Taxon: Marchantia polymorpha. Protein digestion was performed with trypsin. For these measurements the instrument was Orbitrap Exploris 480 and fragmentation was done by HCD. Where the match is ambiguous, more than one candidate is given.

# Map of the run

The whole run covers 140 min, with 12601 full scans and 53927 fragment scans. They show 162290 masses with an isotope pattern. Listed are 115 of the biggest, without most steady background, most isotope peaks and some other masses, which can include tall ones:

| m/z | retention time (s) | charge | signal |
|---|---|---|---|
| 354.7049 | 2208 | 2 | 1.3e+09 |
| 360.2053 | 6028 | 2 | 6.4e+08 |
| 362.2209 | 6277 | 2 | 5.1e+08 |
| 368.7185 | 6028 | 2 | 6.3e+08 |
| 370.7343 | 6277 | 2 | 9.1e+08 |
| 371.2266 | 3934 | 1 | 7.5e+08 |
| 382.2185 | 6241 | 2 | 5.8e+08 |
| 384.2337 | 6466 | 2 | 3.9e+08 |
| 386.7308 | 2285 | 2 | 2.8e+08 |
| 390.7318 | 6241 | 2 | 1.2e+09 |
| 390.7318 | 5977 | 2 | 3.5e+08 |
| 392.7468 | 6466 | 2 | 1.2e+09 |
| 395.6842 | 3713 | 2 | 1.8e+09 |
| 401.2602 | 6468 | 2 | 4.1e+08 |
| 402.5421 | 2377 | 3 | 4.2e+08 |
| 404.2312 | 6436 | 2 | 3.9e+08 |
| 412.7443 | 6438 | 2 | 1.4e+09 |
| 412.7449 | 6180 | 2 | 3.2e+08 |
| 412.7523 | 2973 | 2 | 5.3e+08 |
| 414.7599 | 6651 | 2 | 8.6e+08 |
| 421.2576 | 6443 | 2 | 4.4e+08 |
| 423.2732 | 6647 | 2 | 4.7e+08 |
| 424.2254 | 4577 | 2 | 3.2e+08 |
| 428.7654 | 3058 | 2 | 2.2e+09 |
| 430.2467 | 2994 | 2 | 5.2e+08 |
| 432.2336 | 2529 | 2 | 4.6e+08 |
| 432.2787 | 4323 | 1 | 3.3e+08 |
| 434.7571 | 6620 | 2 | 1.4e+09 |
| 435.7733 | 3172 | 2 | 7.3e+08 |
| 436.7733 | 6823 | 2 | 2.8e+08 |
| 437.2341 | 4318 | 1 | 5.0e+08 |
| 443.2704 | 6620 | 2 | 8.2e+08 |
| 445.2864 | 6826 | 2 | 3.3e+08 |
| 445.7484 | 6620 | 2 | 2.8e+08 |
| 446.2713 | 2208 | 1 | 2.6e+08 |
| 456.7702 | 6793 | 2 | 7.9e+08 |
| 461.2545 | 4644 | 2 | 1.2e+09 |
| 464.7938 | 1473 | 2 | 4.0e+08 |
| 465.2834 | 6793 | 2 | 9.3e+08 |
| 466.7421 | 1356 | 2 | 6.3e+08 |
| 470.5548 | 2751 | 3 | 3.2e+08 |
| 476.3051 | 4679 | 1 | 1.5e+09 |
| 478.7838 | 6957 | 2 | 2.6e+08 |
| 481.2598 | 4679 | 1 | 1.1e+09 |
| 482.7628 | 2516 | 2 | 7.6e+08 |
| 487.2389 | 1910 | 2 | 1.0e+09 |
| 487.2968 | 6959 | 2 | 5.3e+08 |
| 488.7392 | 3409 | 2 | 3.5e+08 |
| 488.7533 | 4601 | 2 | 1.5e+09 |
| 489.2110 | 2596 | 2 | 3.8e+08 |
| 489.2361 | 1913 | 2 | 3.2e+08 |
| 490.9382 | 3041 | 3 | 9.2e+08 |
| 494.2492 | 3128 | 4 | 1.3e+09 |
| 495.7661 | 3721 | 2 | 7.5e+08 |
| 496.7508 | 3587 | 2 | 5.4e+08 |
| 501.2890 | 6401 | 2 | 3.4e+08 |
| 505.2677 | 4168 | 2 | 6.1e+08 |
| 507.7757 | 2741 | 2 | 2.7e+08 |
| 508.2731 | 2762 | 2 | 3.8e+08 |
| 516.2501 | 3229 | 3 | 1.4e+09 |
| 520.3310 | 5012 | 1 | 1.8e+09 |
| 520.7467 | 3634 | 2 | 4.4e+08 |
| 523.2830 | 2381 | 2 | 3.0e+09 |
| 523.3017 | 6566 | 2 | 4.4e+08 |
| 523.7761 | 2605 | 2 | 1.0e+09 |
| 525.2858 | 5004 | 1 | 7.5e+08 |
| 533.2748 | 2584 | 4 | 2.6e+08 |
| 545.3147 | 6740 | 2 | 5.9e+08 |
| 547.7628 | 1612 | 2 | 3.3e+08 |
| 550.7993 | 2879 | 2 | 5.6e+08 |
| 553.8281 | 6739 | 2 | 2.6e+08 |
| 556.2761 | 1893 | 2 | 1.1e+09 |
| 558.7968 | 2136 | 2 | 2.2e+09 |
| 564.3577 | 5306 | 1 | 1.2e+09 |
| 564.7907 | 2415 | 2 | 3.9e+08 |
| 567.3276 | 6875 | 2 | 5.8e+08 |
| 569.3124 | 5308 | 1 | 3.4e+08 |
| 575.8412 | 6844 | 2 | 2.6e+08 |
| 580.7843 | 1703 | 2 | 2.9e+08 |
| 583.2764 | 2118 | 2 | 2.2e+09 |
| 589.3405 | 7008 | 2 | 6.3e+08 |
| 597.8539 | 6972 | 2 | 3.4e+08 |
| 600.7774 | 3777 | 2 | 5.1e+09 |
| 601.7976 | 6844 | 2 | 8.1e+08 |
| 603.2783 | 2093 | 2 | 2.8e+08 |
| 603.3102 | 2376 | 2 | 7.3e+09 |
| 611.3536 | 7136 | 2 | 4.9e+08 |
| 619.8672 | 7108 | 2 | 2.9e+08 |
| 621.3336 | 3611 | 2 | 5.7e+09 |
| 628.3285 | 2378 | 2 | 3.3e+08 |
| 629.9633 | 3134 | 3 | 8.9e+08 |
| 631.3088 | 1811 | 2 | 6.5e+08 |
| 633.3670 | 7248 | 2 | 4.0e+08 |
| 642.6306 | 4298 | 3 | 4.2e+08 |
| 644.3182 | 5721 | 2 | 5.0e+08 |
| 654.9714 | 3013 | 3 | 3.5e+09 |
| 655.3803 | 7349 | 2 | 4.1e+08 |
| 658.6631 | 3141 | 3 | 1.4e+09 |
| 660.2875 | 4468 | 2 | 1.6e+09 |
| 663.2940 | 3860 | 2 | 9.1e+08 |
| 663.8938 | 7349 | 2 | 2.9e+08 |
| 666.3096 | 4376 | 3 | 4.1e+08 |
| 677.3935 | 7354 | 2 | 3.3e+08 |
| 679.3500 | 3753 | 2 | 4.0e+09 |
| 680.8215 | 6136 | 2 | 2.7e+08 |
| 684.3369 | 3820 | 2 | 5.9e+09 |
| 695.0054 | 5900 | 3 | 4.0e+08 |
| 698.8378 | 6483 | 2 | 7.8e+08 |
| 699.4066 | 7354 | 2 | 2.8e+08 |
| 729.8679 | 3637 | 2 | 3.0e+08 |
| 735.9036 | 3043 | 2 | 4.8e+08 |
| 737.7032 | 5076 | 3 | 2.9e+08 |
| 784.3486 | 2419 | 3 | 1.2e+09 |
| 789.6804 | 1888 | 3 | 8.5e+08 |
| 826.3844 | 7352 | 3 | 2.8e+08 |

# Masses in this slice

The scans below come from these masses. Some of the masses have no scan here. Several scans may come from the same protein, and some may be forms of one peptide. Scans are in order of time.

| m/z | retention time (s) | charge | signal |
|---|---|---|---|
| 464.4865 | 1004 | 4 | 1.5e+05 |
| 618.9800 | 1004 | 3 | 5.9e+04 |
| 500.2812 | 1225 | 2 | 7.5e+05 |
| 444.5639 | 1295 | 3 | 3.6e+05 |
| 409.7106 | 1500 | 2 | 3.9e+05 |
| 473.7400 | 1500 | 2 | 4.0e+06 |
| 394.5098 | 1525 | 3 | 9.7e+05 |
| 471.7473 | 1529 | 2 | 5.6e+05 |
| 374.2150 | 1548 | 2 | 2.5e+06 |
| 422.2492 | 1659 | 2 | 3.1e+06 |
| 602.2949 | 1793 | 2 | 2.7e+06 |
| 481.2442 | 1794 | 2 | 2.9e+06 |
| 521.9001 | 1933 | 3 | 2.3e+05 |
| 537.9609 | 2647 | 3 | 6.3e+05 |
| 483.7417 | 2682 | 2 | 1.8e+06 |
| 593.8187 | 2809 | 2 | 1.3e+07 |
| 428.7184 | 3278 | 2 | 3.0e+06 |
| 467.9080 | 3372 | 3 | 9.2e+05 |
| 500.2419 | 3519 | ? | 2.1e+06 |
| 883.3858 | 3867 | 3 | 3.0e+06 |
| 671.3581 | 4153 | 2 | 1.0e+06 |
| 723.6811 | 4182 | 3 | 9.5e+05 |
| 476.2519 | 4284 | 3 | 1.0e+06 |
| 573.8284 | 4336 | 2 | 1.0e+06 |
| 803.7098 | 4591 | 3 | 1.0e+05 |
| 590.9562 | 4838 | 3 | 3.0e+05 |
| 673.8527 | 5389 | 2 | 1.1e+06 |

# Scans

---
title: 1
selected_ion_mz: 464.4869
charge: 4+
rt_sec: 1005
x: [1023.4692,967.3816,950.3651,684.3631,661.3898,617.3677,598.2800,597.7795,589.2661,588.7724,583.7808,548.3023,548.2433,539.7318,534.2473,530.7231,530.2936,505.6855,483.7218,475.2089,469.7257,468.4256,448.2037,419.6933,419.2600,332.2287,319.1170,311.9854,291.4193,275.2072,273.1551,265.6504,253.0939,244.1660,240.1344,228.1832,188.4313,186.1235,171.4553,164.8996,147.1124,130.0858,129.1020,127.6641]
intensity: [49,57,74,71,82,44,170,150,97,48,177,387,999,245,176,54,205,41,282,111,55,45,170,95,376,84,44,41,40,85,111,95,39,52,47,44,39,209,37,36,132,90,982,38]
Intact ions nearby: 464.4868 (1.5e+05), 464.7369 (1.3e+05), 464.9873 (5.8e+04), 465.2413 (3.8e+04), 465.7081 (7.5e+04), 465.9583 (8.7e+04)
Best candidate: KQNSENHGAEVLESGKK (99%)
Assignments: 548.2433 (b10^2), 129.1020 (y1-H2O), 548.3023 (y5), 419.2600 (y4), 483.7218 (b9^2), 539.7318 (b10-NH3^2), 186.1235 (internal GK), 530.2936 (y5-H2O), 448.2037 (b8^2), 598.2800 (b11^2 iso1), 597.7795 (b11^2), 147.1124 (y1), 273.1551 (internal SGK), 475.2089 (b9-NH3^2), 589.2661 (b11-NH3^2), 265.6504 (y5-H2O^2), 419.6933 (b7^2), 130.0858 (y1-NH3), 275.2072 (y2), 332.2287 (y3), 661.3898 (y6), 588.7724 (b11-H2O^2), 240.1344 (b2-NH3)

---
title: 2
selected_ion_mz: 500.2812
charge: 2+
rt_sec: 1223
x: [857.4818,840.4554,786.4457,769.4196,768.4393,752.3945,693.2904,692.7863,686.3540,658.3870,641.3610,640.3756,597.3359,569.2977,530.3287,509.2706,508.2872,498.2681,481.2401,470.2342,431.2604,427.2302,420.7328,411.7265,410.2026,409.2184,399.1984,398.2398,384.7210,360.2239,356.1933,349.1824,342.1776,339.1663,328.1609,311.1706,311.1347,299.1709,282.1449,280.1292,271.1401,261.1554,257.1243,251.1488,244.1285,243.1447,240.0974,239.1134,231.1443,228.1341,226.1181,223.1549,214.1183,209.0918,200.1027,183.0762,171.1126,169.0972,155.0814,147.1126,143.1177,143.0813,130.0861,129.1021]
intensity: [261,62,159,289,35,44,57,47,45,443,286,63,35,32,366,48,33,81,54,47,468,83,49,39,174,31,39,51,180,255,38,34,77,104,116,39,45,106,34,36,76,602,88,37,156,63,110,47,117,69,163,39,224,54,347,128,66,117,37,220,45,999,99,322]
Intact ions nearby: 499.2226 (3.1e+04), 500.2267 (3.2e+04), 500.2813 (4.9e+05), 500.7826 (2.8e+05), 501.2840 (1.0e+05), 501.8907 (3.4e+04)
Best candidate: AAAQQVAVNK (99%)
Assignments: 143.0813 (b2), 261.1554 (y2), 431.2604 (y4), 658.3870 (y6), 530.3287 (y5), 200.1027 (internal AQ), 129.1021 (y1-H2O), 769.4196 (y7-NH3), 641.3610 (y6-NH3), 857.4818 (y8), 360.2239 (y3), 214.1183 (b3), 147.1126 (y1), 786.4457 (y7), 244.1285 (y2-NH3), 328.1609 (internal AQQ), 299.1709 (internal QVA), 130.0861 (y1-NH3), 257.1243 (internal QQ), 427.2302 (internal AQQV), 342.1776 (b4), 271.1401 (internal AAQ), 228.1341 (internal QV), 171.1126 (internal VA), 243.1447 (y2-H2O), 840.4554 (y8-NH3), 398.2398 (internal QVAV), 420.7328 (y8-NH3^2), 470.2342 (b5), 143.1177 (internal VA-CO), 399.1984 (internal AAQQ), 356.1933 (internal QQV), 569.2977 (b6)

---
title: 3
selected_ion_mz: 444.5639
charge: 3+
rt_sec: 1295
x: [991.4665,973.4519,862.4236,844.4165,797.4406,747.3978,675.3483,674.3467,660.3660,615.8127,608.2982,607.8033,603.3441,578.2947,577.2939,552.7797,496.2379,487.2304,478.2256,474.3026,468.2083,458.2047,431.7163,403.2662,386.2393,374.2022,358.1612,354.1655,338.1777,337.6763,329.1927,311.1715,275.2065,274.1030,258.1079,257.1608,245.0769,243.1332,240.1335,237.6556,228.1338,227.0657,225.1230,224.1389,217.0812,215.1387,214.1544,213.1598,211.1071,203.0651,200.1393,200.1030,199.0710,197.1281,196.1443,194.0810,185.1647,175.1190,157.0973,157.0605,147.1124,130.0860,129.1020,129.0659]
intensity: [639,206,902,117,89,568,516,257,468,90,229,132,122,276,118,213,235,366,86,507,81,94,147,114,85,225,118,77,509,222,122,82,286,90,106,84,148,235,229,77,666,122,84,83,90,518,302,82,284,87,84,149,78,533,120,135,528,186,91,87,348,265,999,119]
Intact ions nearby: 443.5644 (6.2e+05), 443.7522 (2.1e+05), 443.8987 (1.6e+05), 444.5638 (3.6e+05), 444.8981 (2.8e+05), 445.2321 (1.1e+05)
Best candidate: VQIEDSGEAQKK (99%)
Assignments: 129.1020 (y1-H2O), 862.4236 (y8), 228.1338 (b2), 991.4665 (y9), 747.3978 (y7), 215.1387 (internal IE-CO), 474.3026 (y4), 660.3660 (y6), 487.2304 (y9-H2O^2), 147.1124 (y1), 275.2065 (y2), 211.1071 (b2-NH3), 130.0860 (y1-NH3), 496.2379 (y9^2), 243.1332 (internal IE), 608.2982 (y11-NH3^2), 374.2022 (y7^2), 552.7797 (y10^2), 973.4519 (y9-H2O), 200.1030 (internal AQ), 245.0769 (internal ED), 431.7163 (y8^2), 607.8033 (y11-H2O^2), 603.3441 (y5), 227.0657 (internal ED-H2O), 358.1612 (internal IED), 844.4165 (y8-H2O), 403.2662 (y3), 258.1079 (internal GEA), 217.0812 (internal ED-CO), 274.1030 (internal SGE), 203.0651 (internal DS), 386.2393 (y3-NH3), 200.1393 (a2), 225.1230 (internal IE-H2O), 257.1608 (internal QK), 237.6556 (y4^2)

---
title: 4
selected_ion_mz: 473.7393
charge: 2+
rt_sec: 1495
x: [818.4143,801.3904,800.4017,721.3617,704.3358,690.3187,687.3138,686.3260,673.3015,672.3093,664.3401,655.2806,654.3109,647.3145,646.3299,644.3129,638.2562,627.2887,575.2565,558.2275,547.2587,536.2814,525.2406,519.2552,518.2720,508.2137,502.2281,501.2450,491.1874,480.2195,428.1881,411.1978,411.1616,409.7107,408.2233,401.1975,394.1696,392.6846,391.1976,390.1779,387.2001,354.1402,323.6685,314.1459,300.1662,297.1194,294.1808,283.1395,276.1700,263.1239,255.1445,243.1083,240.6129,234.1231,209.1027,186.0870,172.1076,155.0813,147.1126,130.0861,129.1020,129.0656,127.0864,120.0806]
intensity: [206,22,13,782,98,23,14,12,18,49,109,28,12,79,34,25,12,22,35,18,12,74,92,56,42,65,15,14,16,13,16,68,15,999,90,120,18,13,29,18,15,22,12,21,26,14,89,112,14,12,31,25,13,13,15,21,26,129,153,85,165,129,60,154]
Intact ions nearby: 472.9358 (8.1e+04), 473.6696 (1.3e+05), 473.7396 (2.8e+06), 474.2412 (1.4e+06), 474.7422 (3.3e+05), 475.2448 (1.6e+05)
Best candidate: GAPGQQNFK (99%)
Assignments: 409.7107 (y7^2), 721.3617 (y6), 818.4143 (y7), 129.1020 (y1-H2O), 120.0806 (immonium F), 147.1126 (y1), 155.0813 (internal PG), 129.0656 (b2), 401.1975 (y7-NH3^2), 283.1395 (b4), 664.3401 (y5), 704.3358 (y6-NH3), 525.2406 (internal PGQQN), 408.2233 (y3), 294.1808 (y2), 130.0861 (y1-NH3), 647.3145 (y5-NH3), 536.2814 (y4), 411.1978 (b5), 127.0864 (internal PG-CO), 519.2552 (y4-NH3), 672.3093 (internal PGQQNF), 518.2720 (y4-H2O), 255.1445 (a4), 391.1976 (y3-NH3), 243.1083 (internal QN), 801.3904 (y7-NH3), 314.1459 (internal GQQ), 186.0870 (internal GQ), 390.1779 (internal QNF), 394.1696 (b5-NH3), 428.1881 (internal GQQN), 276.1700 (y2-H2O)

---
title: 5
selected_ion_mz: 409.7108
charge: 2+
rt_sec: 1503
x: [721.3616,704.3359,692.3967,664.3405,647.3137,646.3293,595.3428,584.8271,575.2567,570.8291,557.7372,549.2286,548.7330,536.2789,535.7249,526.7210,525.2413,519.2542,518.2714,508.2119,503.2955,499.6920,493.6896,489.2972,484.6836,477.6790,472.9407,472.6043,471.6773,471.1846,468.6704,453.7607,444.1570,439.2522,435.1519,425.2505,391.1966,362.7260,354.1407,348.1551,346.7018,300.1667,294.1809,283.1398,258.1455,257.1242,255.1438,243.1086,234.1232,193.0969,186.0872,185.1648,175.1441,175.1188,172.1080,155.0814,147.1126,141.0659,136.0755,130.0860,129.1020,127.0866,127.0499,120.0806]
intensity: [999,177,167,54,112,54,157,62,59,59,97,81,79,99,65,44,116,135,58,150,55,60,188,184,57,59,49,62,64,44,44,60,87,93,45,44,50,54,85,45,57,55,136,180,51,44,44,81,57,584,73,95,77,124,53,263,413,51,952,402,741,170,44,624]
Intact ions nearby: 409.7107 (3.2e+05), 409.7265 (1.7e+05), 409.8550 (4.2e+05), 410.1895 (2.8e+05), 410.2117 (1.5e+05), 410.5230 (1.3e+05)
Compared with scan 4, this peptide measures about 128.06 Da lighter. The two peak together, so the shorter may have broken off the longer in the ion source. The peaks in common include scan 4's y1, y2, y4, y5 and y6. Moved by the same mass: scan 4's b4 to 155.0814 (b2 here), b5 to 283.1398 (b3 here).
Best candidate: PGQQNFK (98%)
Assignments: 721.3616 (y6), 129.1020 (y1-H2O), 120.0806 (immonium F), 147.1126 (y1), 130.0860 (y1-NH3), 155.0814 (b2), 283.1398 (b3), 704.3359 (y6-NH3), 127.0866 (a2), 508.2119 (b5-NH3), 294.1809 (y2), 519.2542 (y4-NH3), 525.2413 (b5), 647.3137 (y5-NH3), 536.2789 (y4), 243.1086 (internal QN), 186.0872 (internal GQ), 518.2714 (y4-H2O), 664.3405 (y5), 391.1966 (y3-NH3), 255.1438 (a3), 257.1242 (internal QQ)

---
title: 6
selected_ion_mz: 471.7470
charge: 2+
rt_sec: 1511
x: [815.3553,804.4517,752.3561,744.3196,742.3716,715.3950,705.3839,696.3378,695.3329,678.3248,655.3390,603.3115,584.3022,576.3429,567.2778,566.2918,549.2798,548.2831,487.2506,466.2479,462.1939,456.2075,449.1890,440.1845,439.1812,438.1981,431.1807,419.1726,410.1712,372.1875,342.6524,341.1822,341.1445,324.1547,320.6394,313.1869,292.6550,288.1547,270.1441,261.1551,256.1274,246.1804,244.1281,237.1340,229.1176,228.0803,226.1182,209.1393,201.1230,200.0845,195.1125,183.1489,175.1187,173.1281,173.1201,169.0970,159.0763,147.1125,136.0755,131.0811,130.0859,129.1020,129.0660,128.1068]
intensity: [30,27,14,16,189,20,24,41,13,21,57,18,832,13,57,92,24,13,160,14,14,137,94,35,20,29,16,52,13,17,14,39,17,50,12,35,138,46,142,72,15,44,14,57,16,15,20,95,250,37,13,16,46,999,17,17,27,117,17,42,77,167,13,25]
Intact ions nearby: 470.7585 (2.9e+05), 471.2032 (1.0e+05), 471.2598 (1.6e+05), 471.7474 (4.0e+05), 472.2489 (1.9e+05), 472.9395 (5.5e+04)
Best candidate: SLSAPPENK (99%)
Assignments: 173.1281 (a2), 584.3022 (y5), 201.1230 (b2), 742.3716 (y7), 129.1020 (y1-H2O), 487.2506 (y4), 270.1441 (b3-H2O), 292.6550 (y5^2), 147.1125 (y1), 566.2918 (y5-H2O), 130.0859 (y1-NH3), 261.1551 (y2), 567.2778 (y5-NH3), 655.3390 (y6), 324.1547 (internal PPE), 288.1547 (b3), 131.0811 (internal SA-CO), 341.1822 (b4-H2O), 438.1981 (internal PPEN), 159.0763 (internal SA), 341.1445 (internal PEN), 169.0970 (internal AP), 372.1875 (y3-H2O), 256.1274 (internal SAP), 244.1281 (y4^2), 195.1125 (internal PP)

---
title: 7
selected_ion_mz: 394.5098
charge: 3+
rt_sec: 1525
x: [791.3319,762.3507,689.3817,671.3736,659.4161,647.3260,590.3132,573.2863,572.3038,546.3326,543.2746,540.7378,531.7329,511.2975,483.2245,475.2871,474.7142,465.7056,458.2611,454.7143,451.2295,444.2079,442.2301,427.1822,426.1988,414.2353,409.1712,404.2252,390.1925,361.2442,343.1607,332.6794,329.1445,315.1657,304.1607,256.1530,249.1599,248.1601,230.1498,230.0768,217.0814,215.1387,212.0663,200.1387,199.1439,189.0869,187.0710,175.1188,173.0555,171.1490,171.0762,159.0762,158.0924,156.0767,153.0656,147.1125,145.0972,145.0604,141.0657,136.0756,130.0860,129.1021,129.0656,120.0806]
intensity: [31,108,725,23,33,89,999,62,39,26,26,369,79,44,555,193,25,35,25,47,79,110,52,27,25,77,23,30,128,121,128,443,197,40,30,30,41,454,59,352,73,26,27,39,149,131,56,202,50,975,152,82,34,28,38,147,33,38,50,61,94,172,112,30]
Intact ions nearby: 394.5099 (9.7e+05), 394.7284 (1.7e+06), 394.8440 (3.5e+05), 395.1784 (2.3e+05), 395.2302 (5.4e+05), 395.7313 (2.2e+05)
Best candidate: TDGEDGRFER (99%)
Assignments: 483.2245 (y8^2), 332.6794 (y5^2), 540.7378 (y9^2), 175.1188 (y1), 189.0869 (a2), 390.1925 (y6^2), 762.3507 (y6-NH3), 647.3260 (y5-NH3), 531.7329 (y9-H2O^2), 451.2295 (y3), 217.0814 (b2), 454.7143 (y7^2), 158.0924 (y1-NH3), 304.1607 (y2), 120.0806 (immonium F), 474.7142 (y8-NH3^2)
Apparently also in the isolation window: VVDNITK/2 at m/z 394.73, with 147.1125 (y1), 199.1439 (b2), 248.1601 (y2), 361.2442 (y3), 475.2871 (y4), 590.3132 (y5), 689.3817 (y6)

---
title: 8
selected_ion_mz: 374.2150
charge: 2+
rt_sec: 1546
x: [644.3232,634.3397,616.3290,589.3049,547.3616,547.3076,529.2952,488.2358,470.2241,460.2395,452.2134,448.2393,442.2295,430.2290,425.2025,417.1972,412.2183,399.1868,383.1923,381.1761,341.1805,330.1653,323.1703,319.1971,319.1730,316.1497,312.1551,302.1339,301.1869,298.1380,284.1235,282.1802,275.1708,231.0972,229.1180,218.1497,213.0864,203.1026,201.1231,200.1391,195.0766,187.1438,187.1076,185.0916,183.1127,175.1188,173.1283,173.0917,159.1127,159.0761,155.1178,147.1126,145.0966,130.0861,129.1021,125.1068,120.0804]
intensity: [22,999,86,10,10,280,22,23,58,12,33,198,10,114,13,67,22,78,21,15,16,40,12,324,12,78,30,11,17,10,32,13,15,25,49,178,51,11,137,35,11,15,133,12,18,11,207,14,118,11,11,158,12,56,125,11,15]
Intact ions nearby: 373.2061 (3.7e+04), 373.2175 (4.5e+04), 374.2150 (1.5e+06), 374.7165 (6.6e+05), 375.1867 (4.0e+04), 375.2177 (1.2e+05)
Best candidate: ISVETAK (99%)
Assignments: 634.3397 (y6), 319.1971 (y3), 547.3076 (y5), 173.1283 (a2), 448.2393 (y4), 218.1497 (y2), 147.1126 (y1), 201.1231 (b2), 187.1076 (internal SV), 129.1021 (y1-H2O), 159.1127 (internal SV-CO), 430.2290 (y4-H2O), 616.3290 (y6-H2O), 316.1497 (internal SVE), 417.1972 (internal SVET), 130.0861 (y1-NH3), 213.0864 (internal ET-H2O), 229.1180 (internal VE), 330.1653 (internal VET), 200.1391 (y2-H2O), 284.1235 (internal ETA-H2O), 312.1551 (internal VET-H2O), 231.0972 (internal ET), 529.2952 (y5-H2O), 183.1127 (b2-H2O), 301.1869 (y3-H2O), 173.0917 (internal TA), 282.1802 (b3-H2O), 145.0966 (internal TA-CO), 302.1339 (internal ETA), 203.1026 (internal ET-CO), 298.1380 (internal SVE-H2O)

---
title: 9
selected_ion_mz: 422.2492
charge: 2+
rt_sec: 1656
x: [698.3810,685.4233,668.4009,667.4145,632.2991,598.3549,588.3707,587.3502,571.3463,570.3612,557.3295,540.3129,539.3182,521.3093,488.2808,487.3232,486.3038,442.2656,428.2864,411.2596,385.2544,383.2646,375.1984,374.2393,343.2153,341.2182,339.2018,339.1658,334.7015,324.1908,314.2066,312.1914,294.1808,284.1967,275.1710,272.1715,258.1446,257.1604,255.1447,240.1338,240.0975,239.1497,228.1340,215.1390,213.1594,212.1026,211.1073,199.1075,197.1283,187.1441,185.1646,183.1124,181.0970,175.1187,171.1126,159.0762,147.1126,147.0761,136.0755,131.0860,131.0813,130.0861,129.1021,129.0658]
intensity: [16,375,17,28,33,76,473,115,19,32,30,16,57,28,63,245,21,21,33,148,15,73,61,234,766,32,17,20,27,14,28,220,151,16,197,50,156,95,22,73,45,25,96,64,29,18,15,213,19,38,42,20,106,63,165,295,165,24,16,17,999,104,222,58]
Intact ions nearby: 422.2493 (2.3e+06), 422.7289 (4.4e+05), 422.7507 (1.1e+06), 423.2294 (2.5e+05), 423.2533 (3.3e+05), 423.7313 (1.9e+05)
Best candidate: SAPTIVQK (99%)
Assignments: 131.0813 (a2), 343.2153 (y6^2), 588.3707 (y5), 685.4233 (y6), 159.0762 (b2), 487.3232 (y4), 374.2393 (y3), 129.1021 (y1-H2O), 312.1914 (internal PTI), 199.1075 (internal PT), 275.1710 (y2), 171.1126 (internal PT-CO), 147.1126 (y1), 258.1446 (y2-NH3), 294.1808 (internal PTI-H2O), 411.2596 (internal PTIV), 181.0970 (internal PT-H2O), 130.0861 (y1-NH3), 228.1340 (a3), 257.1604 (y2-H2O), 215.1390 (internal TI), 539.3182 (internal PTIVQ), 185.1646 (internal IV-CO), 187.1441 (internal TI-CO), 341.2182 (internal IVQ), 570.3612 (y5-H2O), 213.1594 (internal IV), 314.2066 (internal TIV), 667.4145 (y6-H2O), 334.7015 (y6-NH3^2), 442.2656 (internal TIVQ), 339.1658 (b4-H2O), 571.3463 (y5-NH3), 197.1283 (internal TI-H2O), 668.4009 (y6-NH3)

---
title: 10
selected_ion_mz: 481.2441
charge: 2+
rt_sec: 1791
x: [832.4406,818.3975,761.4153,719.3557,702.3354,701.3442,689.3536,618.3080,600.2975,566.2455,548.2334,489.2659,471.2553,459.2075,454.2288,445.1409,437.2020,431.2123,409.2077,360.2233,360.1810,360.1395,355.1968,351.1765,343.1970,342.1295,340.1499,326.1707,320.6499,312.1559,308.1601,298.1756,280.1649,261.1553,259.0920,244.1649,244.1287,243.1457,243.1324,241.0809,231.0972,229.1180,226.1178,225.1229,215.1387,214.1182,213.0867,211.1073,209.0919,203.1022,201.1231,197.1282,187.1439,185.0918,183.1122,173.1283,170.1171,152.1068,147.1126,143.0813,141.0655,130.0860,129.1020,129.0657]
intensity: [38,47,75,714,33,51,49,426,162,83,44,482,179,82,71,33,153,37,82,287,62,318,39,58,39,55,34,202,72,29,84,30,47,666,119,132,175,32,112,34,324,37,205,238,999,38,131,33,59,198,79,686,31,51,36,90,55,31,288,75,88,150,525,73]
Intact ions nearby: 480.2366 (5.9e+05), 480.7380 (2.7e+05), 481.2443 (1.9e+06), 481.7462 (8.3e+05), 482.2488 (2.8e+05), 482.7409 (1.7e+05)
Best candidate: ELTEEVNK (99%)
Assignments: 215.1387 (a2), 719.3557 (y6), 261.1553 (y2), 129.1020 (y1-H2O), 489.2659 (y4), 618.3080 (y5), 231.0972 (internal TE), 360.1395 (internal TEE), 147.1126 (y1), 360.2233 (y3), 225.1229 (b2-H2O), 326.1707 (b3-H2O), 203.1022 (internal TE-CO), 471.2553 (y4-H2O), 244.1287 (y2-NH3), 600.2975 (y5-H2O), 130.0860 (y1-NH3), 213.0867 (internal TE-H2O), 259.0920 (internal EE), 243.1324 (b2), 459.2075 (internal TEEV), 201.1231 (internal EV-CO), 360.1810 (y6^2), 351.1765 (y6-H2O^2), 342.1295 (internal TEE-H2O), 343.1970 (y3-NH3), 832.4406 (y7), 214.1182 (internal VN), 229.1180 (internal EV), 241.0809 (internal EE-H2O), 702.3354 (y6-NH3), 211.1073 (internal EV-H2O), 243.1457 (y2-H2O)

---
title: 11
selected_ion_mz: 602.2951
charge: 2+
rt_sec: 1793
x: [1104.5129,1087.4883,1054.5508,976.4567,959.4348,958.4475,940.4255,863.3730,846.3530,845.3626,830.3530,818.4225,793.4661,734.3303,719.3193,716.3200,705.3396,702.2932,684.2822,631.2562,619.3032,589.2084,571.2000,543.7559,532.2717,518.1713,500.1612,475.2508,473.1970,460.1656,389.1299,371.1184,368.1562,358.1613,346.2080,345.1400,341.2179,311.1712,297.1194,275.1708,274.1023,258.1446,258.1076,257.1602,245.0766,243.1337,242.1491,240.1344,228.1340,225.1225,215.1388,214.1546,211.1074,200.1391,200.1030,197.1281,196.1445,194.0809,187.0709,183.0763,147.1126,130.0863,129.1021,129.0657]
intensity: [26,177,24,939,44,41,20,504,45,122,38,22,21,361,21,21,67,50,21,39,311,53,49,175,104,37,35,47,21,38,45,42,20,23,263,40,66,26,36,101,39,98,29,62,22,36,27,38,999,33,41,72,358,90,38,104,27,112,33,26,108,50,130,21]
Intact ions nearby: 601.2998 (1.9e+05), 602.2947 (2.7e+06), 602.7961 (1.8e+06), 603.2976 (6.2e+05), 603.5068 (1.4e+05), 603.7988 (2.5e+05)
Against scan 3, this peptide measures about 128.09 Da lighter. The peaks in common include that scan's b2 and y1. Shifted by that mass: scan 3's y3 to 275.1708 (y2 here), y4 to 346.2080 (y3 here), y5 to 475.2508 (y4 here), y6 to 532.2717 (y5 here), y7 to 619.3032 (y6 here).
Best candidate: VQIEDSGEAQK (99%)
Assignments: 228.1340 (b2), 976.4567 (y9), 863.3730 (y8), 734.3303 (y7), 211.1074 (b2-NH3), 619.3032 (y6), 346.2080 (y3), 1087.4883 (y10-NH3), 543.7559 (y10-H2O^2), 129.1021 (y1-H2O), 845.3626 (y8-H2O), 147.1126 (y1), 532.2717 (y5), 275.1708 (y2), 258.1446 (y2-NH3), 200.1391 (a2), 214.1546 (internal QI-CO), 341.2179 (b3), 257.1602 (y2-H2O), 130.0863 (y1-NH3), 475.2508 (y4), 389.1299 (internal EDSG), 846.3530 (y8-NH3), 959.4348 (y9-NH3), 958.4475 (y9-H2O), 215.1388 (internal IE-CO), 345.1400 (internal SGEA), 274.1023 (internal SGE), 200.1030 (internal AQ), 243.1337 (internal IE), 187.0709 (internal GE), 225.1225 (internal IE-H2O), 258.1076 (internal GEA), 242.1491 (internal QI), 1104.5129 (y10), 358.1613 (internal IED), 245.0766 (internal ED), 716.3200 (y7-H2O)

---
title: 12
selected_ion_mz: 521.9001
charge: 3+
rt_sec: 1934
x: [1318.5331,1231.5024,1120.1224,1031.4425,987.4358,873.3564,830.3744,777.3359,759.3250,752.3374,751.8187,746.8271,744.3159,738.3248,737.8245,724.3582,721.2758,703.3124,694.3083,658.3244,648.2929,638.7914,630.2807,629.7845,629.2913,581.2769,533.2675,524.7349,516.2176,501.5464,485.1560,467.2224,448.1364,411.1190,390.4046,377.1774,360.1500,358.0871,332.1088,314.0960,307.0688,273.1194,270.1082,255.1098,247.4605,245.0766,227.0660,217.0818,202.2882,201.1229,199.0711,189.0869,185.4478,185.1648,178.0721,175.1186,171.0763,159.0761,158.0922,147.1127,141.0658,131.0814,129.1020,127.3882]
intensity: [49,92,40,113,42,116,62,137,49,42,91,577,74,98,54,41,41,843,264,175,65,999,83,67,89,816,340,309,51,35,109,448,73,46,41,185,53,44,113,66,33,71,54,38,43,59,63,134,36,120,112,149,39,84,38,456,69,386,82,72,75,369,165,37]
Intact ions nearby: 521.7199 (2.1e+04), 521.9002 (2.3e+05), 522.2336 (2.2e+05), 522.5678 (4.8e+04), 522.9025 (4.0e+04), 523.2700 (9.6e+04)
Best candidate: ASEDIDREDGVSDR (99%)
Assignments: 638.7914 (y11^2), 703.3124 (y12^2), 581.2769 (y10^2), 746.8271 (y13^2), 175.1186 (y1), 467.2224 (y8^2), 159.0761 (b2), 131.0814 (a2), 533.2675 (y5), 524.7349 (y9^2), 694.3083 (y12-H2O^2), 377.1774 (y3), 189.0869 (internal SE-CO), 777.3359 (y7), 217.0818 (internal SE), 332.1088 (internal SED), 199.0711 (internal SE-H2O), 630.2807 (y6-H2O), 158.0922 (y1-NH3), 141.0658 (b2-H2O), 273.1194 (y2-NH3), 629.7845 (y11-H2O^2), 314.0960 (internal SED-H2O), 648.2929 (y6), 227.0660 (internal ED-H2O), 245.0766 (internal ED), 737.8245 (y13-H2O^2), 270.1082 (b3-H2O), 360.1500 (y3-NH3), 516.2176 (b9^2), 759.3250 (y7-H2O)

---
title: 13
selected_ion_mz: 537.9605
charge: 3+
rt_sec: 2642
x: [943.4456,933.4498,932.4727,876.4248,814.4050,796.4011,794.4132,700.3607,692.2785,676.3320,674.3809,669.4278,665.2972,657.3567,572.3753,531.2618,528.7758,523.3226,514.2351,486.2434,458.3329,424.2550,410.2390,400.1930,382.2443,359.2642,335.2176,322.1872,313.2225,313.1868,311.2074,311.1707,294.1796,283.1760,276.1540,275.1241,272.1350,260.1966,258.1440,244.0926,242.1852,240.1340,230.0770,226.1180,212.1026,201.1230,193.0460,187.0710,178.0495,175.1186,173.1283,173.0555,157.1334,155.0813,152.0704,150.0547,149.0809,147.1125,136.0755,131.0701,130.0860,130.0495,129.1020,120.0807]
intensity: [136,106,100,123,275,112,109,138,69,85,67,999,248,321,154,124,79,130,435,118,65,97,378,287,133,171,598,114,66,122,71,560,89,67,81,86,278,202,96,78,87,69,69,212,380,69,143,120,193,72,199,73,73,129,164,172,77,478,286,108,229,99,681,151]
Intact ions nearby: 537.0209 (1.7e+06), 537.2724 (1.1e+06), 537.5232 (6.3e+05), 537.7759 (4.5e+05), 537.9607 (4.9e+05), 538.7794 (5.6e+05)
Best candidate: KLAQSGDGGEPNVVLK (99%)
Assignments: 669.4278 (y6), 129.1020 (y1-H2O), 335.2176 (y6^2), 311.1707 (internal PNV), 147.1125 (y1), 410.2390 (internal PNVV), 814.4050 (b9), 130.0860 (y1-NH3), 260.1966 (y2), 359.2642 (y3), 572.3753 (y5), 700.3607 (b7), 943.4456 (b10), 523.3226 (internal PNVVL), 313.1868 (internal LAQ), 424.2550 (b4-NH3), 242.1852 (b2), 244.0926 (internal GGE), 230.0770 (internal GDG), 313.2225 (b3), 458.3329 (y4)

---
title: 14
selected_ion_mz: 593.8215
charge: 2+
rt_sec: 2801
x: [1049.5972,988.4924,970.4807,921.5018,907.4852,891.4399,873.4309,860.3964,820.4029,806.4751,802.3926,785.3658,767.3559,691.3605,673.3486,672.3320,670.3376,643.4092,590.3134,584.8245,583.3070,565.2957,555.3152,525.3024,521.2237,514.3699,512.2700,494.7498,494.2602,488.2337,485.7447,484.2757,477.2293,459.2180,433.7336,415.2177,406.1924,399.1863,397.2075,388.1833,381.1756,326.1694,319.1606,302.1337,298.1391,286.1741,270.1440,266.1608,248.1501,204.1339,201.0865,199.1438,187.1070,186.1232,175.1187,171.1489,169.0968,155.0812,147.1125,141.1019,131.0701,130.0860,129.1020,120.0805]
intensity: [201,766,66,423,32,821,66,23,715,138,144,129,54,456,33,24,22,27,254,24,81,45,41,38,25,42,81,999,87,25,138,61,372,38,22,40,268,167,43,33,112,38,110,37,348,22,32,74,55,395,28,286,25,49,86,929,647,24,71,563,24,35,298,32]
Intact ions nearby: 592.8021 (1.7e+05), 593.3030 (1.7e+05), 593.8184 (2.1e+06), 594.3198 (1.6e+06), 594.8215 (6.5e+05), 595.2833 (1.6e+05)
Best candidate: VVPAETLASDGK (90%)
Assignments: 494.7498 (y10^2), 171.1489 (a2), 891.4399 (y9), 988.4924 (y10), 820.4029 (y8), 169.0968 (internal PA), 141.1019 (internal PA-CO), 691.3605 (y7), 204.1339 (y2), 477.2293 (y5), 298.1391 (internal PAE), 129.1020 (y1-H2O), 199.1438 (b2), 406.1924 (y4), 590.3134 (y6), 399.1863 (internal PAET), 802.3926 (y8-H2O), 485.7447 (y10-H2O^2), 319.1606 (y3), 583.3070 (internal PAETLA), 512.2700 (internal PAETL), 147.1125 (y1), 970.4807 (y10-H2O), 873.4309 (y9-H2O), 186.1232 (y2-H2O), 397.2075 (internal VPAE), 415.2177 (internal AETL), 459.2180 (y5-H2O), 302.1337 (y3-NH3), 130.0860 (y1-NH3), 673.3486 (y7-H2O), 388.1833 (y4-H2O), 201.0865 (internal AE), 187.1070 (y2-NH3), 286.1741 (internal TLA)
Apparently also in the isolation window: HKDYEIIIR/2 at m/z 593.83, with 175.1187 (y1), 266.1608 (b2), 514.3699 (y4), 643.4092 (y5), 806.4751 (y6), 921.5018 (y7), 1049.5972 (y8)

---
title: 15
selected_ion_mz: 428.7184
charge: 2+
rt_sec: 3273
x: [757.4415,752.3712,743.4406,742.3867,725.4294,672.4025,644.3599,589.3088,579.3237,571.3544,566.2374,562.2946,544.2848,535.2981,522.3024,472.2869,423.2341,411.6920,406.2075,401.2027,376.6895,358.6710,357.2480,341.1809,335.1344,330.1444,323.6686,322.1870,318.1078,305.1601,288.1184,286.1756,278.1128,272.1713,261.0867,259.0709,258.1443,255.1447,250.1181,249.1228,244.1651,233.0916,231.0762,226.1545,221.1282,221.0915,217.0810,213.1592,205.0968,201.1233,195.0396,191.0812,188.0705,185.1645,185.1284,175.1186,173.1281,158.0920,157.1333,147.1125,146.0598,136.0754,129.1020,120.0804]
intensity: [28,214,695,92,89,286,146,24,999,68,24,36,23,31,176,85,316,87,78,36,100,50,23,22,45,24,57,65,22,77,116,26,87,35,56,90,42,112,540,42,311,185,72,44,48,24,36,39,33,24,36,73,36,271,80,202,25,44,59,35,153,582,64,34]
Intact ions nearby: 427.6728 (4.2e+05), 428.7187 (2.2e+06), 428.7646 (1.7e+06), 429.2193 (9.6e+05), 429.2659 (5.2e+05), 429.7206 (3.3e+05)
Best candidate: NYGVTFR (99%)
Assignments: 579.3237 (y5), 136.0754 (immonium Y), 250.1181 (a2), 423.2341 (y3), 175.1186 (y1), 522.3024 (y4), 742.3867 (y6), 278.1128 (b2), 406.2075 (y3-NH3), 305.1601 (y2-NH3), 322.1870 (y2), 261.0867 (b2-NH3), 221.1282 (internal TF-CO), 335.1344 (b3), 158.0920 (y1-NH3), 258.1443 (internal GVT), 249.1228 (internal TF), 562.2946 (y5-NH3), 120.0804 (immonium F), 173.1281 (internal VT-CO), 221.0915 (internal YG), 201.1233 (internal VT), 318.1078 (b3-NH3)

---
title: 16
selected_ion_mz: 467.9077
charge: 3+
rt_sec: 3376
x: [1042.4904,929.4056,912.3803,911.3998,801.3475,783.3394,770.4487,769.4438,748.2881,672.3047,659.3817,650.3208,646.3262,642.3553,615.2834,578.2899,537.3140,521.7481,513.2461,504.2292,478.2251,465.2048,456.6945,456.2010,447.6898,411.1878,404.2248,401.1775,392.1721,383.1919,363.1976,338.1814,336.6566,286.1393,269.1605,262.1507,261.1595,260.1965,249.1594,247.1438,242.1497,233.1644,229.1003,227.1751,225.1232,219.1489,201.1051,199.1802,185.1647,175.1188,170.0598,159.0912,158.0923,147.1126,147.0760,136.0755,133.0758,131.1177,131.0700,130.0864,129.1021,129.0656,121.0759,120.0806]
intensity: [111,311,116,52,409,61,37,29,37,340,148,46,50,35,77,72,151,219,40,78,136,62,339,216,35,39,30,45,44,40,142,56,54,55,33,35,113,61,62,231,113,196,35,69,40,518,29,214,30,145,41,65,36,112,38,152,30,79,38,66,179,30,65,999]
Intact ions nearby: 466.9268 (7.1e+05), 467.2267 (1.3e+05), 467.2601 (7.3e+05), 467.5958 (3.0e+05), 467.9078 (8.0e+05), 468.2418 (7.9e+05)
Best candidate: VFLLQEGHDTSR (99%)
Assignments: 120.0806 (immonium F), 219.1489 (a2), 801.3475 (y7), 672.3047 (y6), 456.6945 (y8-NH3^2), 929.4056 (y8), 247.1438 (b2), 521.7481 (y9^2), 456.2010 (y8-H2O^2), 199.1802 (internal LL-CO), 233.1644 (internal FL-CO), 175.1188 (y1), 363.1976 (y3), 478.2251 (y4), 912.3803 (y8-NH3), 261.1595 (internal FL), 242.1497 (internal LQ), 1042.4904 (y9), 615.2834 (y5), 578.2899 (y10^2), 227.1751 (internal LL), 465.2048 (y8^2), 783.3394 (y7-H2O), 336.6566 (y6^2), 911.3998 (y8-H2O), 401.1775 (y7^2), 392.1721 (y7-H2O^2), 158.0923 (y1-NH3), 262.1507 (y2)

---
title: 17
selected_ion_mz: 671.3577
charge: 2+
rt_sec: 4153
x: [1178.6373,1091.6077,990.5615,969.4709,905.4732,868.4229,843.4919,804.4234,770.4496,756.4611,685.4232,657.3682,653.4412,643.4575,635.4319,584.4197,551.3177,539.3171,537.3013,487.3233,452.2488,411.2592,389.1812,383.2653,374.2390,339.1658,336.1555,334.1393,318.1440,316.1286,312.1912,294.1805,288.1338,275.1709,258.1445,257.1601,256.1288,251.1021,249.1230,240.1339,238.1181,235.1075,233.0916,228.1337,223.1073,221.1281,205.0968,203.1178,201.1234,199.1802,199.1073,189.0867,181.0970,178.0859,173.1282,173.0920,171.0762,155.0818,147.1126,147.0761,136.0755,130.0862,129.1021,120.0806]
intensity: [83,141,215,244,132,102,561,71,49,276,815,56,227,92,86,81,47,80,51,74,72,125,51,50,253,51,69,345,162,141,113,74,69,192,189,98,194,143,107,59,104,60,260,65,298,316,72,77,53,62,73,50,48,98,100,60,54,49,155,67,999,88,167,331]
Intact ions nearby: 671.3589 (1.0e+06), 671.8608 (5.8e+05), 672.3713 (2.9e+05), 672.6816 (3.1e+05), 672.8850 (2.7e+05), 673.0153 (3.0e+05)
Against scan 9, this peptide measures about 498.22 Da heavier. Recurring here: that scan's y1, y2, y3, y4 and y6.
Best candidate: YSTFSAPTIVQK (99%)
Assignments: 136.0755 (immonium Y), 685.4232 (y6), 843.4919 (y8), 334.1393 (b3-H2O), 120.0806 (immonium F), 221.1281 (internal TF-CO), 223.1073 (a2), 756.4611 (y7), 233.0916 (b2-H2O), 374.2390 (y3), 990.5615 (y9), 256.1288 (internal SAP), 275.1709 (y2), 258.1445 (y2-NH3), 129.1021 (y1-H2O), 318.1440 (internal STF-H2O), 147.1126 (y1), 251.1021 (b2), 1091.6077 (y10), 411.2592 (internal PTIV), 312.1912 (internal PTI), 249.1230 (internal TF), 238.1181 (internal SAP-H2O), 257.1601 (y2-H2O), 130.0862 (y1-NH3), 1178.6373 (y11), 539.3171 (internal PTIVQ), 294.1805 (internal PTI-H2O), 487.3233 (y4), 199.1073 (internal PT), 336.1555 (internal STF), 228.1337 (internal VQ), 235.1075 (internal FS), 171.0762 (internal ST-H2O), 537.3013 (y10-H2O^2), 189.0867 (internal ST), 181.0970 (internal PT-H2O)

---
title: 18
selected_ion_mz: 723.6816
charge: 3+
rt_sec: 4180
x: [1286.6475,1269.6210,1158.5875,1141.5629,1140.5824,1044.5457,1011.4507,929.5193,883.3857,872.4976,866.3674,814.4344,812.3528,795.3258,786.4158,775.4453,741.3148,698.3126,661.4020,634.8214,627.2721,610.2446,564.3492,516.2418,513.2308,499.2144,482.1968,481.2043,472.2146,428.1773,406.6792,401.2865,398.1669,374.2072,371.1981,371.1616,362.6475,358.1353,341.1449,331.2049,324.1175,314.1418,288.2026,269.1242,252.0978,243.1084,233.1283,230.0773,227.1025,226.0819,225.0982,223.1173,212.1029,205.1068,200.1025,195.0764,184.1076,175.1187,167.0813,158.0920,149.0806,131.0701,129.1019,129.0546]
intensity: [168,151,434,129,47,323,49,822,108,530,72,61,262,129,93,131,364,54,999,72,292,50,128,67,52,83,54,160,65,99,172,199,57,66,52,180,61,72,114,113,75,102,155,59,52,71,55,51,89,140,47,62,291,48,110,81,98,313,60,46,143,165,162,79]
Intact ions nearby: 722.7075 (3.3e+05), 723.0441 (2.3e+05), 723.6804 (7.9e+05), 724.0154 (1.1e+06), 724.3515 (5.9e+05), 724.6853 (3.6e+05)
Best candidate: NPESAQNAAQNDGPNPYLLR (99%)
Assignments: 661.4020 (y5), 929.5193 (y8), 872.4976 (y7), 1158.5875 (y10), 741.3148 (b7), 1044.5457 (y9), 175.1187 (y1), 627.2721 (b6), 212.1029 (b2), 812.3528 (b8), 401.2865 (y3), 1286.6475 (y11), 481.2043 (b5-H2O), 288.2026 (y2), 1269.6210 (y11-NH3), 775.4453 (y6), 795.3258 (b8-NH3), 1141.5629 (y10-NH3), 564.3492 (y4), 341.1449 (b3), 331.2049 (y5^2), 200.1025 (internal AQ), 883.3857 (b9), 428.1773 (b4), 184.1076 (a2), 227.1025 (internal PE), 499.2144 (b5), 195.0764 (b2-NH3), 324.1175 (b3-NH3), 866.3674 (b9-NH3), 358.1353 (internal QND), 634.8214 (y11-H2O^2), 243.1084 (internal QN), 374.2072 (internal PYL), 472.2146 (internal PNPY), 269.1242 (internal GPN), 513.2308 (internal PESAQ), 230.0773 (internal ND), 610.2446 (b6-NH3), 1011.4507 (b10), 1140.5824 (y10-H2O), 158.0920 (y1-NH3)

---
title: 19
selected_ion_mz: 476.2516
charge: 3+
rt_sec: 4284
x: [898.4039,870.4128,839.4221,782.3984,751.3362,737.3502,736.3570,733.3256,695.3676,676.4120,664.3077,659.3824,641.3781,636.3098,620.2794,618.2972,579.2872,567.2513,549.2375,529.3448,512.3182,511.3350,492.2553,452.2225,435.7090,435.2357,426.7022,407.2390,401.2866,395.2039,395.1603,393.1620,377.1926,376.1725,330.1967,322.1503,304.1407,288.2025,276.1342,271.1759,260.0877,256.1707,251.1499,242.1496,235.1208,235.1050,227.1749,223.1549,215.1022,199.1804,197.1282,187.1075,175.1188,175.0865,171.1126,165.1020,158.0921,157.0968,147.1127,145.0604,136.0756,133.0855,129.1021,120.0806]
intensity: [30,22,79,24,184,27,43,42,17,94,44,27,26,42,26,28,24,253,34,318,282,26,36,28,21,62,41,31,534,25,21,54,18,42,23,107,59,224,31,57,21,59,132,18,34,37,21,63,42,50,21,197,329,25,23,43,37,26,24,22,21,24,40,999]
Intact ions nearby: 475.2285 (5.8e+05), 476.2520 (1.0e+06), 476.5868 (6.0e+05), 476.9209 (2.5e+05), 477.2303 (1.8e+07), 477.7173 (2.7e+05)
Best candidate: SPHLGSGDFQLIR (99%)
Assignments: 120.0806 (immonium F), 401.2866 (y3), 175.1188 (y1), 529.3448 (y4), 512.3182 (y4-NH3), 288.2025 (y2), 751.3362 (b8), 251.1499 (internal HL), 322.1503 (b3), 676.4120 (y5), 223.1549 (internal HL-CO), 435.2357 (b4), 304.1407 (b3-H2O), 271.1759 (y2-NH3), 199.1804 (internal LI-CO), 376.1725 (b8^2), 636.3098 (b7), 733.3256 (b8-H2O), 158.0921 (y1-NH3), 492.2553 (b5), 235.1208 (internal PH), 276.1342 (internal FQ), 407.2390 (a4), 898.4039 (b9), 618.2972 (b7-H2O), 659.3824 (y5-NH3), 511.3350 (y4-H2O), 157.0968 (a2), 395.2039 (internal HLGS), 579.2872 (b6), 171.1126 (internal LG), 330.1967 (y5-NH3^2), 870.4128 (a9), 145.0604 (internal GS), 227.1749 (internal LI), 260.0877 (internal SGD), 242.1496 (internal QL)

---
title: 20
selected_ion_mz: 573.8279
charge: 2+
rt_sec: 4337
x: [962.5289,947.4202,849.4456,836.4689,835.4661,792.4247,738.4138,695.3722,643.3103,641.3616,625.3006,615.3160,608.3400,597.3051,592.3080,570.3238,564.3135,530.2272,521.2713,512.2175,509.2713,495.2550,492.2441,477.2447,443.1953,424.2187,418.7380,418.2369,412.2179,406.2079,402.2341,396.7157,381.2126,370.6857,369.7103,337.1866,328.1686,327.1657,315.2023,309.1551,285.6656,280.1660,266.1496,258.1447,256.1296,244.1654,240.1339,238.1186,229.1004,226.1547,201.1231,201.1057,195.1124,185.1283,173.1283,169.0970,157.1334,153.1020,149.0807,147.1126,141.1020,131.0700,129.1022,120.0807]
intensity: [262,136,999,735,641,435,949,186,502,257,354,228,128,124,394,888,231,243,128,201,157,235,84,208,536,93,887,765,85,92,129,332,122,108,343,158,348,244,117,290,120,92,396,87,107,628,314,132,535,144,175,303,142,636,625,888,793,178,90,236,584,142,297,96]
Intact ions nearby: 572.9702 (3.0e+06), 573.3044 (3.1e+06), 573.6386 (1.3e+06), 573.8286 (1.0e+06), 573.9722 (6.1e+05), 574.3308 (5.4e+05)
Best candidate: ALIGPSVQFSK (99%)
Assignments: 849.4456 (y8), 157.1334 (a2), 185.1283 (b2), 792.4247 (y7), 396.7157 (y7^2), 129.1022 (y1-H2O), 962.5289 (y9), 147.1126 (y1), 695.3722 (y6), 509.2713 (y4), 608.3400 (y5), 381.2126 (y3), 120.0807 (immonium F), 412.2179 (internal PSVQ), 492.2441 (y4-NH3)

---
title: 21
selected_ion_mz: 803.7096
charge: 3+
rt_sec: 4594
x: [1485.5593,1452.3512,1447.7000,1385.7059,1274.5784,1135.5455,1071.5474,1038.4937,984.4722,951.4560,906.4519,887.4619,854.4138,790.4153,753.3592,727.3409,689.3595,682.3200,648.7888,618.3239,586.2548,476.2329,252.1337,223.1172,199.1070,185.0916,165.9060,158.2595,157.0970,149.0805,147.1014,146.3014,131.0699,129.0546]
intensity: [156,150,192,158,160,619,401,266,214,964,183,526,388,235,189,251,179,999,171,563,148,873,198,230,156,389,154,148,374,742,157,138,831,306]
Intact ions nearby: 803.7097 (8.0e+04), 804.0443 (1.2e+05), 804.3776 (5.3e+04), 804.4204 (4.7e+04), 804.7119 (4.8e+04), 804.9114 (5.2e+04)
Best candidate: VGSSNWLGNSSGQPSPTAPM[+15.9949]GSFK (90%)
Assignments: 682.3200 (y6), 951.4560 (y9), 476.2329 (y9^2), 1135.5455 (y11), 618.3239 (y6-CH4SO), 887.4619 (y9-CH4SO), 1071.5474 (y11-CH4SO), 185.0916 (internal PS), 854.4138 (y8), 157.0970 (b2), 1038.4937 (y10), 727.3409 (b7-NH3), 753.3592 (y7), 689.3595 (y7-CH4SO), 1274.5784 (b13), 199.1070 (internal PT)

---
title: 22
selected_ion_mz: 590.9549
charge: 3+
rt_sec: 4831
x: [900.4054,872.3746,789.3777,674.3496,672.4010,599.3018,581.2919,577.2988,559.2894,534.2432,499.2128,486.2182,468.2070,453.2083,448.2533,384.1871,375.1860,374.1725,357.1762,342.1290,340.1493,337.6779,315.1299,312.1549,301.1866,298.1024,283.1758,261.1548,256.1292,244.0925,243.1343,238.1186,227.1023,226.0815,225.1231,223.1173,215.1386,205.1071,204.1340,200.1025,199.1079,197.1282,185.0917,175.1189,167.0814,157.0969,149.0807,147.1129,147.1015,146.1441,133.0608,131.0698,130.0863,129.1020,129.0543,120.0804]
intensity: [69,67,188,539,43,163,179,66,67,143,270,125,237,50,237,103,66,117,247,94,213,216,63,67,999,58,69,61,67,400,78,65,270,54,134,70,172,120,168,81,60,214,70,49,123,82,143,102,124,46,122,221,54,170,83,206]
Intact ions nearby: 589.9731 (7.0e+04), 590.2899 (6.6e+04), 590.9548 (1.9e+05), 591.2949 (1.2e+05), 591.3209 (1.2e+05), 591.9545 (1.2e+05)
Best candidate: ELDQLPSAQDPEFPGK (99%)
Assignments: 301.1866 (y3), 674.3496 (y6), 244.0925 (internal DQ), 499.2128 (internal PSAQD), 227.1023 (internal PE), 357.1762 (internal LDQ), 468.2070 (b4-H2O), 448.2533 (y4), 337.6779 (y6^2), 340.1493 (b3-H2O), 120.0804 (immonium F), 789.3777 (y7), 581.2919 (b5-H2O), 215.1386 (a2), 129.1020 (y1-H2O), 204.1340 (y2), 599.3018 (b5), 225.1231 (b2-H2O), 486.2182 (b4), 167.0814 (internal PS-H2O), 374.1725 (internal PEF), 384.1871 (internal PSAQ), 147.1129 (y1), 342.1290 (internal DPE), 157.0969 (internal PS-CO), 200.1025 (internal AQ), 243.1343 (b2), 185.0917 (internal PS), 283.1758 (y3-H2O), 900.4054 (y8-NH3), 256.1292 (internal PSA), 559.2894 (y5-H2O), 577.2988 (y5), 238.1186 (internal PSA-H2O), 315.1299 (internal AQD), 199.1079 (internal PE-CO), 130.0863 (y1-NH3)

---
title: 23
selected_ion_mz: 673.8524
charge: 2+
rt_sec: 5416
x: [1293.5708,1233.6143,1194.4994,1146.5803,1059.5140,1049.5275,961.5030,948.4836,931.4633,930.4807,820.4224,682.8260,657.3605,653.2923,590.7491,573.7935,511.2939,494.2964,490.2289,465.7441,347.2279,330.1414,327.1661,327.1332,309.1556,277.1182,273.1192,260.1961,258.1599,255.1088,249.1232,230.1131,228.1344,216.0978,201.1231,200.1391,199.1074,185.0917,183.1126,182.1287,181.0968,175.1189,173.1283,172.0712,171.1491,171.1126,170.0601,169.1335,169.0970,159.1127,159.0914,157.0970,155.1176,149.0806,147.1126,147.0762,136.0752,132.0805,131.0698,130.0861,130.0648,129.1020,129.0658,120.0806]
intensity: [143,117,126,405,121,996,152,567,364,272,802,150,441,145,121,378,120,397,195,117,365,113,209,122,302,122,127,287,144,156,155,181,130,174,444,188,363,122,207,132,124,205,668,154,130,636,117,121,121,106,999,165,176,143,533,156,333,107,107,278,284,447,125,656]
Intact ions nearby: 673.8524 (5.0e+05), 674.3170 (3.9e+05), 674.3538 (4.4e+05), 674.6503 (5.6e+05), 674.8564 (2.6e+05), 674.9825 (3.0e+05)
Best candidate: LSPTQYYFSLK (99%)
Assignments: 1049.5275 (y8), 820.4224 (y6), 173.1283 (a2), 120.0806 (immonium F), 171.1126 (internal PT-CO), 948.4836 (y7), 147.1126 (y1), 129.1020 (y1-H2O), 201.1231 (b2), 657.3605 (y5), 1146.5803 (y9), 494.2964 (y4), 573.7935 (y9^2), 347.2279 (y3), 199.1074 (internal PT), 136.0752 (immonium Y), 309.1556 (internal PTQ-H2O), 260.1961 (y2), 130.0861 (y1-NH3), 327.1661 (internal PTQ), 183.1126 (b2-H2O), 490.2289 (internal PTQY), 230.1131 (internal TQ), 157.0970 (internal SP-CO), 653.2923 (internal PTQYY), 181.0968 (internal PT-H2O), 327.1332 (internal YY), 185.0917 (internal SP), 1233.6143 (y10)

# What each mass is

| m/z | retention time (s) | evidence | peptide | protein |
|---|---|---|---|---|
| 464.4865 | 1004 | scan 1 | KQNSENHGAEVLESGKK | CCHC-type domain-containing protein (A0AAF6AXV5) |
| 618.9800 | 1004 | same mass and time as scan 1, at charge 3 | KQNSENHGAEVLESGKK | CCHC-type domain-containing protein (A0AAF6AXV5) |
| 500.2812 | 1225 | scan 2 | AAAQQVAVNK | Senescence domain-containing protein (A0AAF6BUY2) |
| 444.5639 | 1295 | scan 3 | VQIEDSGEAQKK | Arf-GAP domain-containing protein (A0A176W7T4) |
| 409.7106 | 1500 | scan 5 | PGQQNFK | Senescence domain-containing protein (A0AAF6BUY2) |
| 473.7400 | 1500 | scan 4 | GAPGQQNFK | Senescence domain-containing protein (A0AAF6BUY2) |
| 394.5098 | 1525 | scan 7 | TDGEDGRFER | Major facilitator superfamily (MFS) profile domain-containing protein (A0A176W0K9) |
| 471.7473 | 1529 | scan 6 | SLSAPPENK | Senescence domain-containing protein (A0AAF6BUY2) |
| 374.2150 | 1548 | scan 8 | ISVETAK | CCHC-type domain-containing protein (A0AAF6AXV5) |
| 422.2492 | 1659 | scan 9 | SAPTIVQK | Senescence domain-containing protein (A0AAF6BUY2) |
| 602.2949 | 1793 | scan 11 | VQIEDSGEAQK | Arf-GAP domain-containing protein (A0A176W7T4) |
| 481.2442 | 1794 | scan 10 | ELTEEVNK | Senescence domain-containing protein (A0AAF6BUY2) |
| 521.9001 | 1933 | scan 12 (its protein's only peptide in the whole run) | ASEDIDREDGVSDR | Uncharacterized protein (A0A176VW98) (rests on one peptide) |
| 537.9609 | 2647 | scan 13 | KLAQSGDGGEPNVVLK | CCHC-type domain-containing protein (A0AAF6AXV5) |
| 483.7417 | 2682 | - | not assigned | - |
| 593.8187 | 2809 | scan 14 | VVPAETLASDGK | Senescence domain-containing protein (A0AAF6BUY2) |
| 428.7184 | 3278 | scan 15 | NYGVTFR | Senescence domain-containing protein (A0AAF6BUY2) |
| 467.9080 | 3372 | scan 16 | VFLLQEGHDTSR | Major facilitator superfamily (MFS) profile domain-containing protein (A0A176W0K9) |
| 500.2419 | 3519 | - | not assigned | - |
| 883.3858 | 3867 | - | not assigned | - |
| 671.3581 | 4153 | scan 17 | YSTFSAPTIVQK | Senescence domain-containing protein (A0AAF6BUY2) |
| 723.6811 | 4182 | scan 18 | NPESAQNAAQNDGPNPYLLR | Senescence domain-containing protein (A0AAF6BUY2) |
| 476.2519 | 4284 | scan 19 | SPHLGSGDFQLIR | Senescence domain-containing protein (A0AAF6BUY2) |
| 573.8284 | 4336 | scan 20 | ALIGPSVQFSK | Major facilitator superfamily (MFS) profile domain-containing protein (A0A176W0K9) |
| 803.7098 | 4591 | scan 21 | VGSSNWLGNSSGQPSPTAPM[+15.9949]GSFK | Senescence domain-containing protein (A0AAF6BUY2) |
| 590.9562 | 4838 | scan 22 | ELDQLPSAQDPEFPGK | Senescence domain-containing protein (A0AAF6BUY2) |
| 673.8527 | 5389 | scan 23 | LSPTQYYFSLK | Senescence domain-containing protein (A0AAF6BUY2) |

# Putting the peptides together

- Scans 1, 8 and 13: 3 peptides of CCHC-type domain-containing protein (Mp_3g05940, A0AAF6AXV5). These scans cover residues 12-44 and 255-261 of its 331 residues.
- Scans 2, 4, 5, 6, 9, 10, 14, 15, 17, 18, 19, 21, 22 and 23: 14 peptides of Senescence domain-containing protein (Mp_7g01100, A0AAF6BUY2). These scans cover residues 14-66, 83-91, 132-144, 175-185, 219-225, 246-257, 265-292, 464-471 and 504-513 of its 515 residues.
- Scans 3 and 11: 2 peptides of Arf-GAP domain-containing protein (AXG93_2515s1440, A0A176W7T4). These scans cover residues 317-328 of its 452 residues.
- Scans 7, 16 and 20: 3 peptides of Major facilitator superfamily (MFS) profile domain-containing protein (AXG93_4542s1250, A0A176W0K9). These scans cover residues 416-437 and 457-467 of its 738 residues.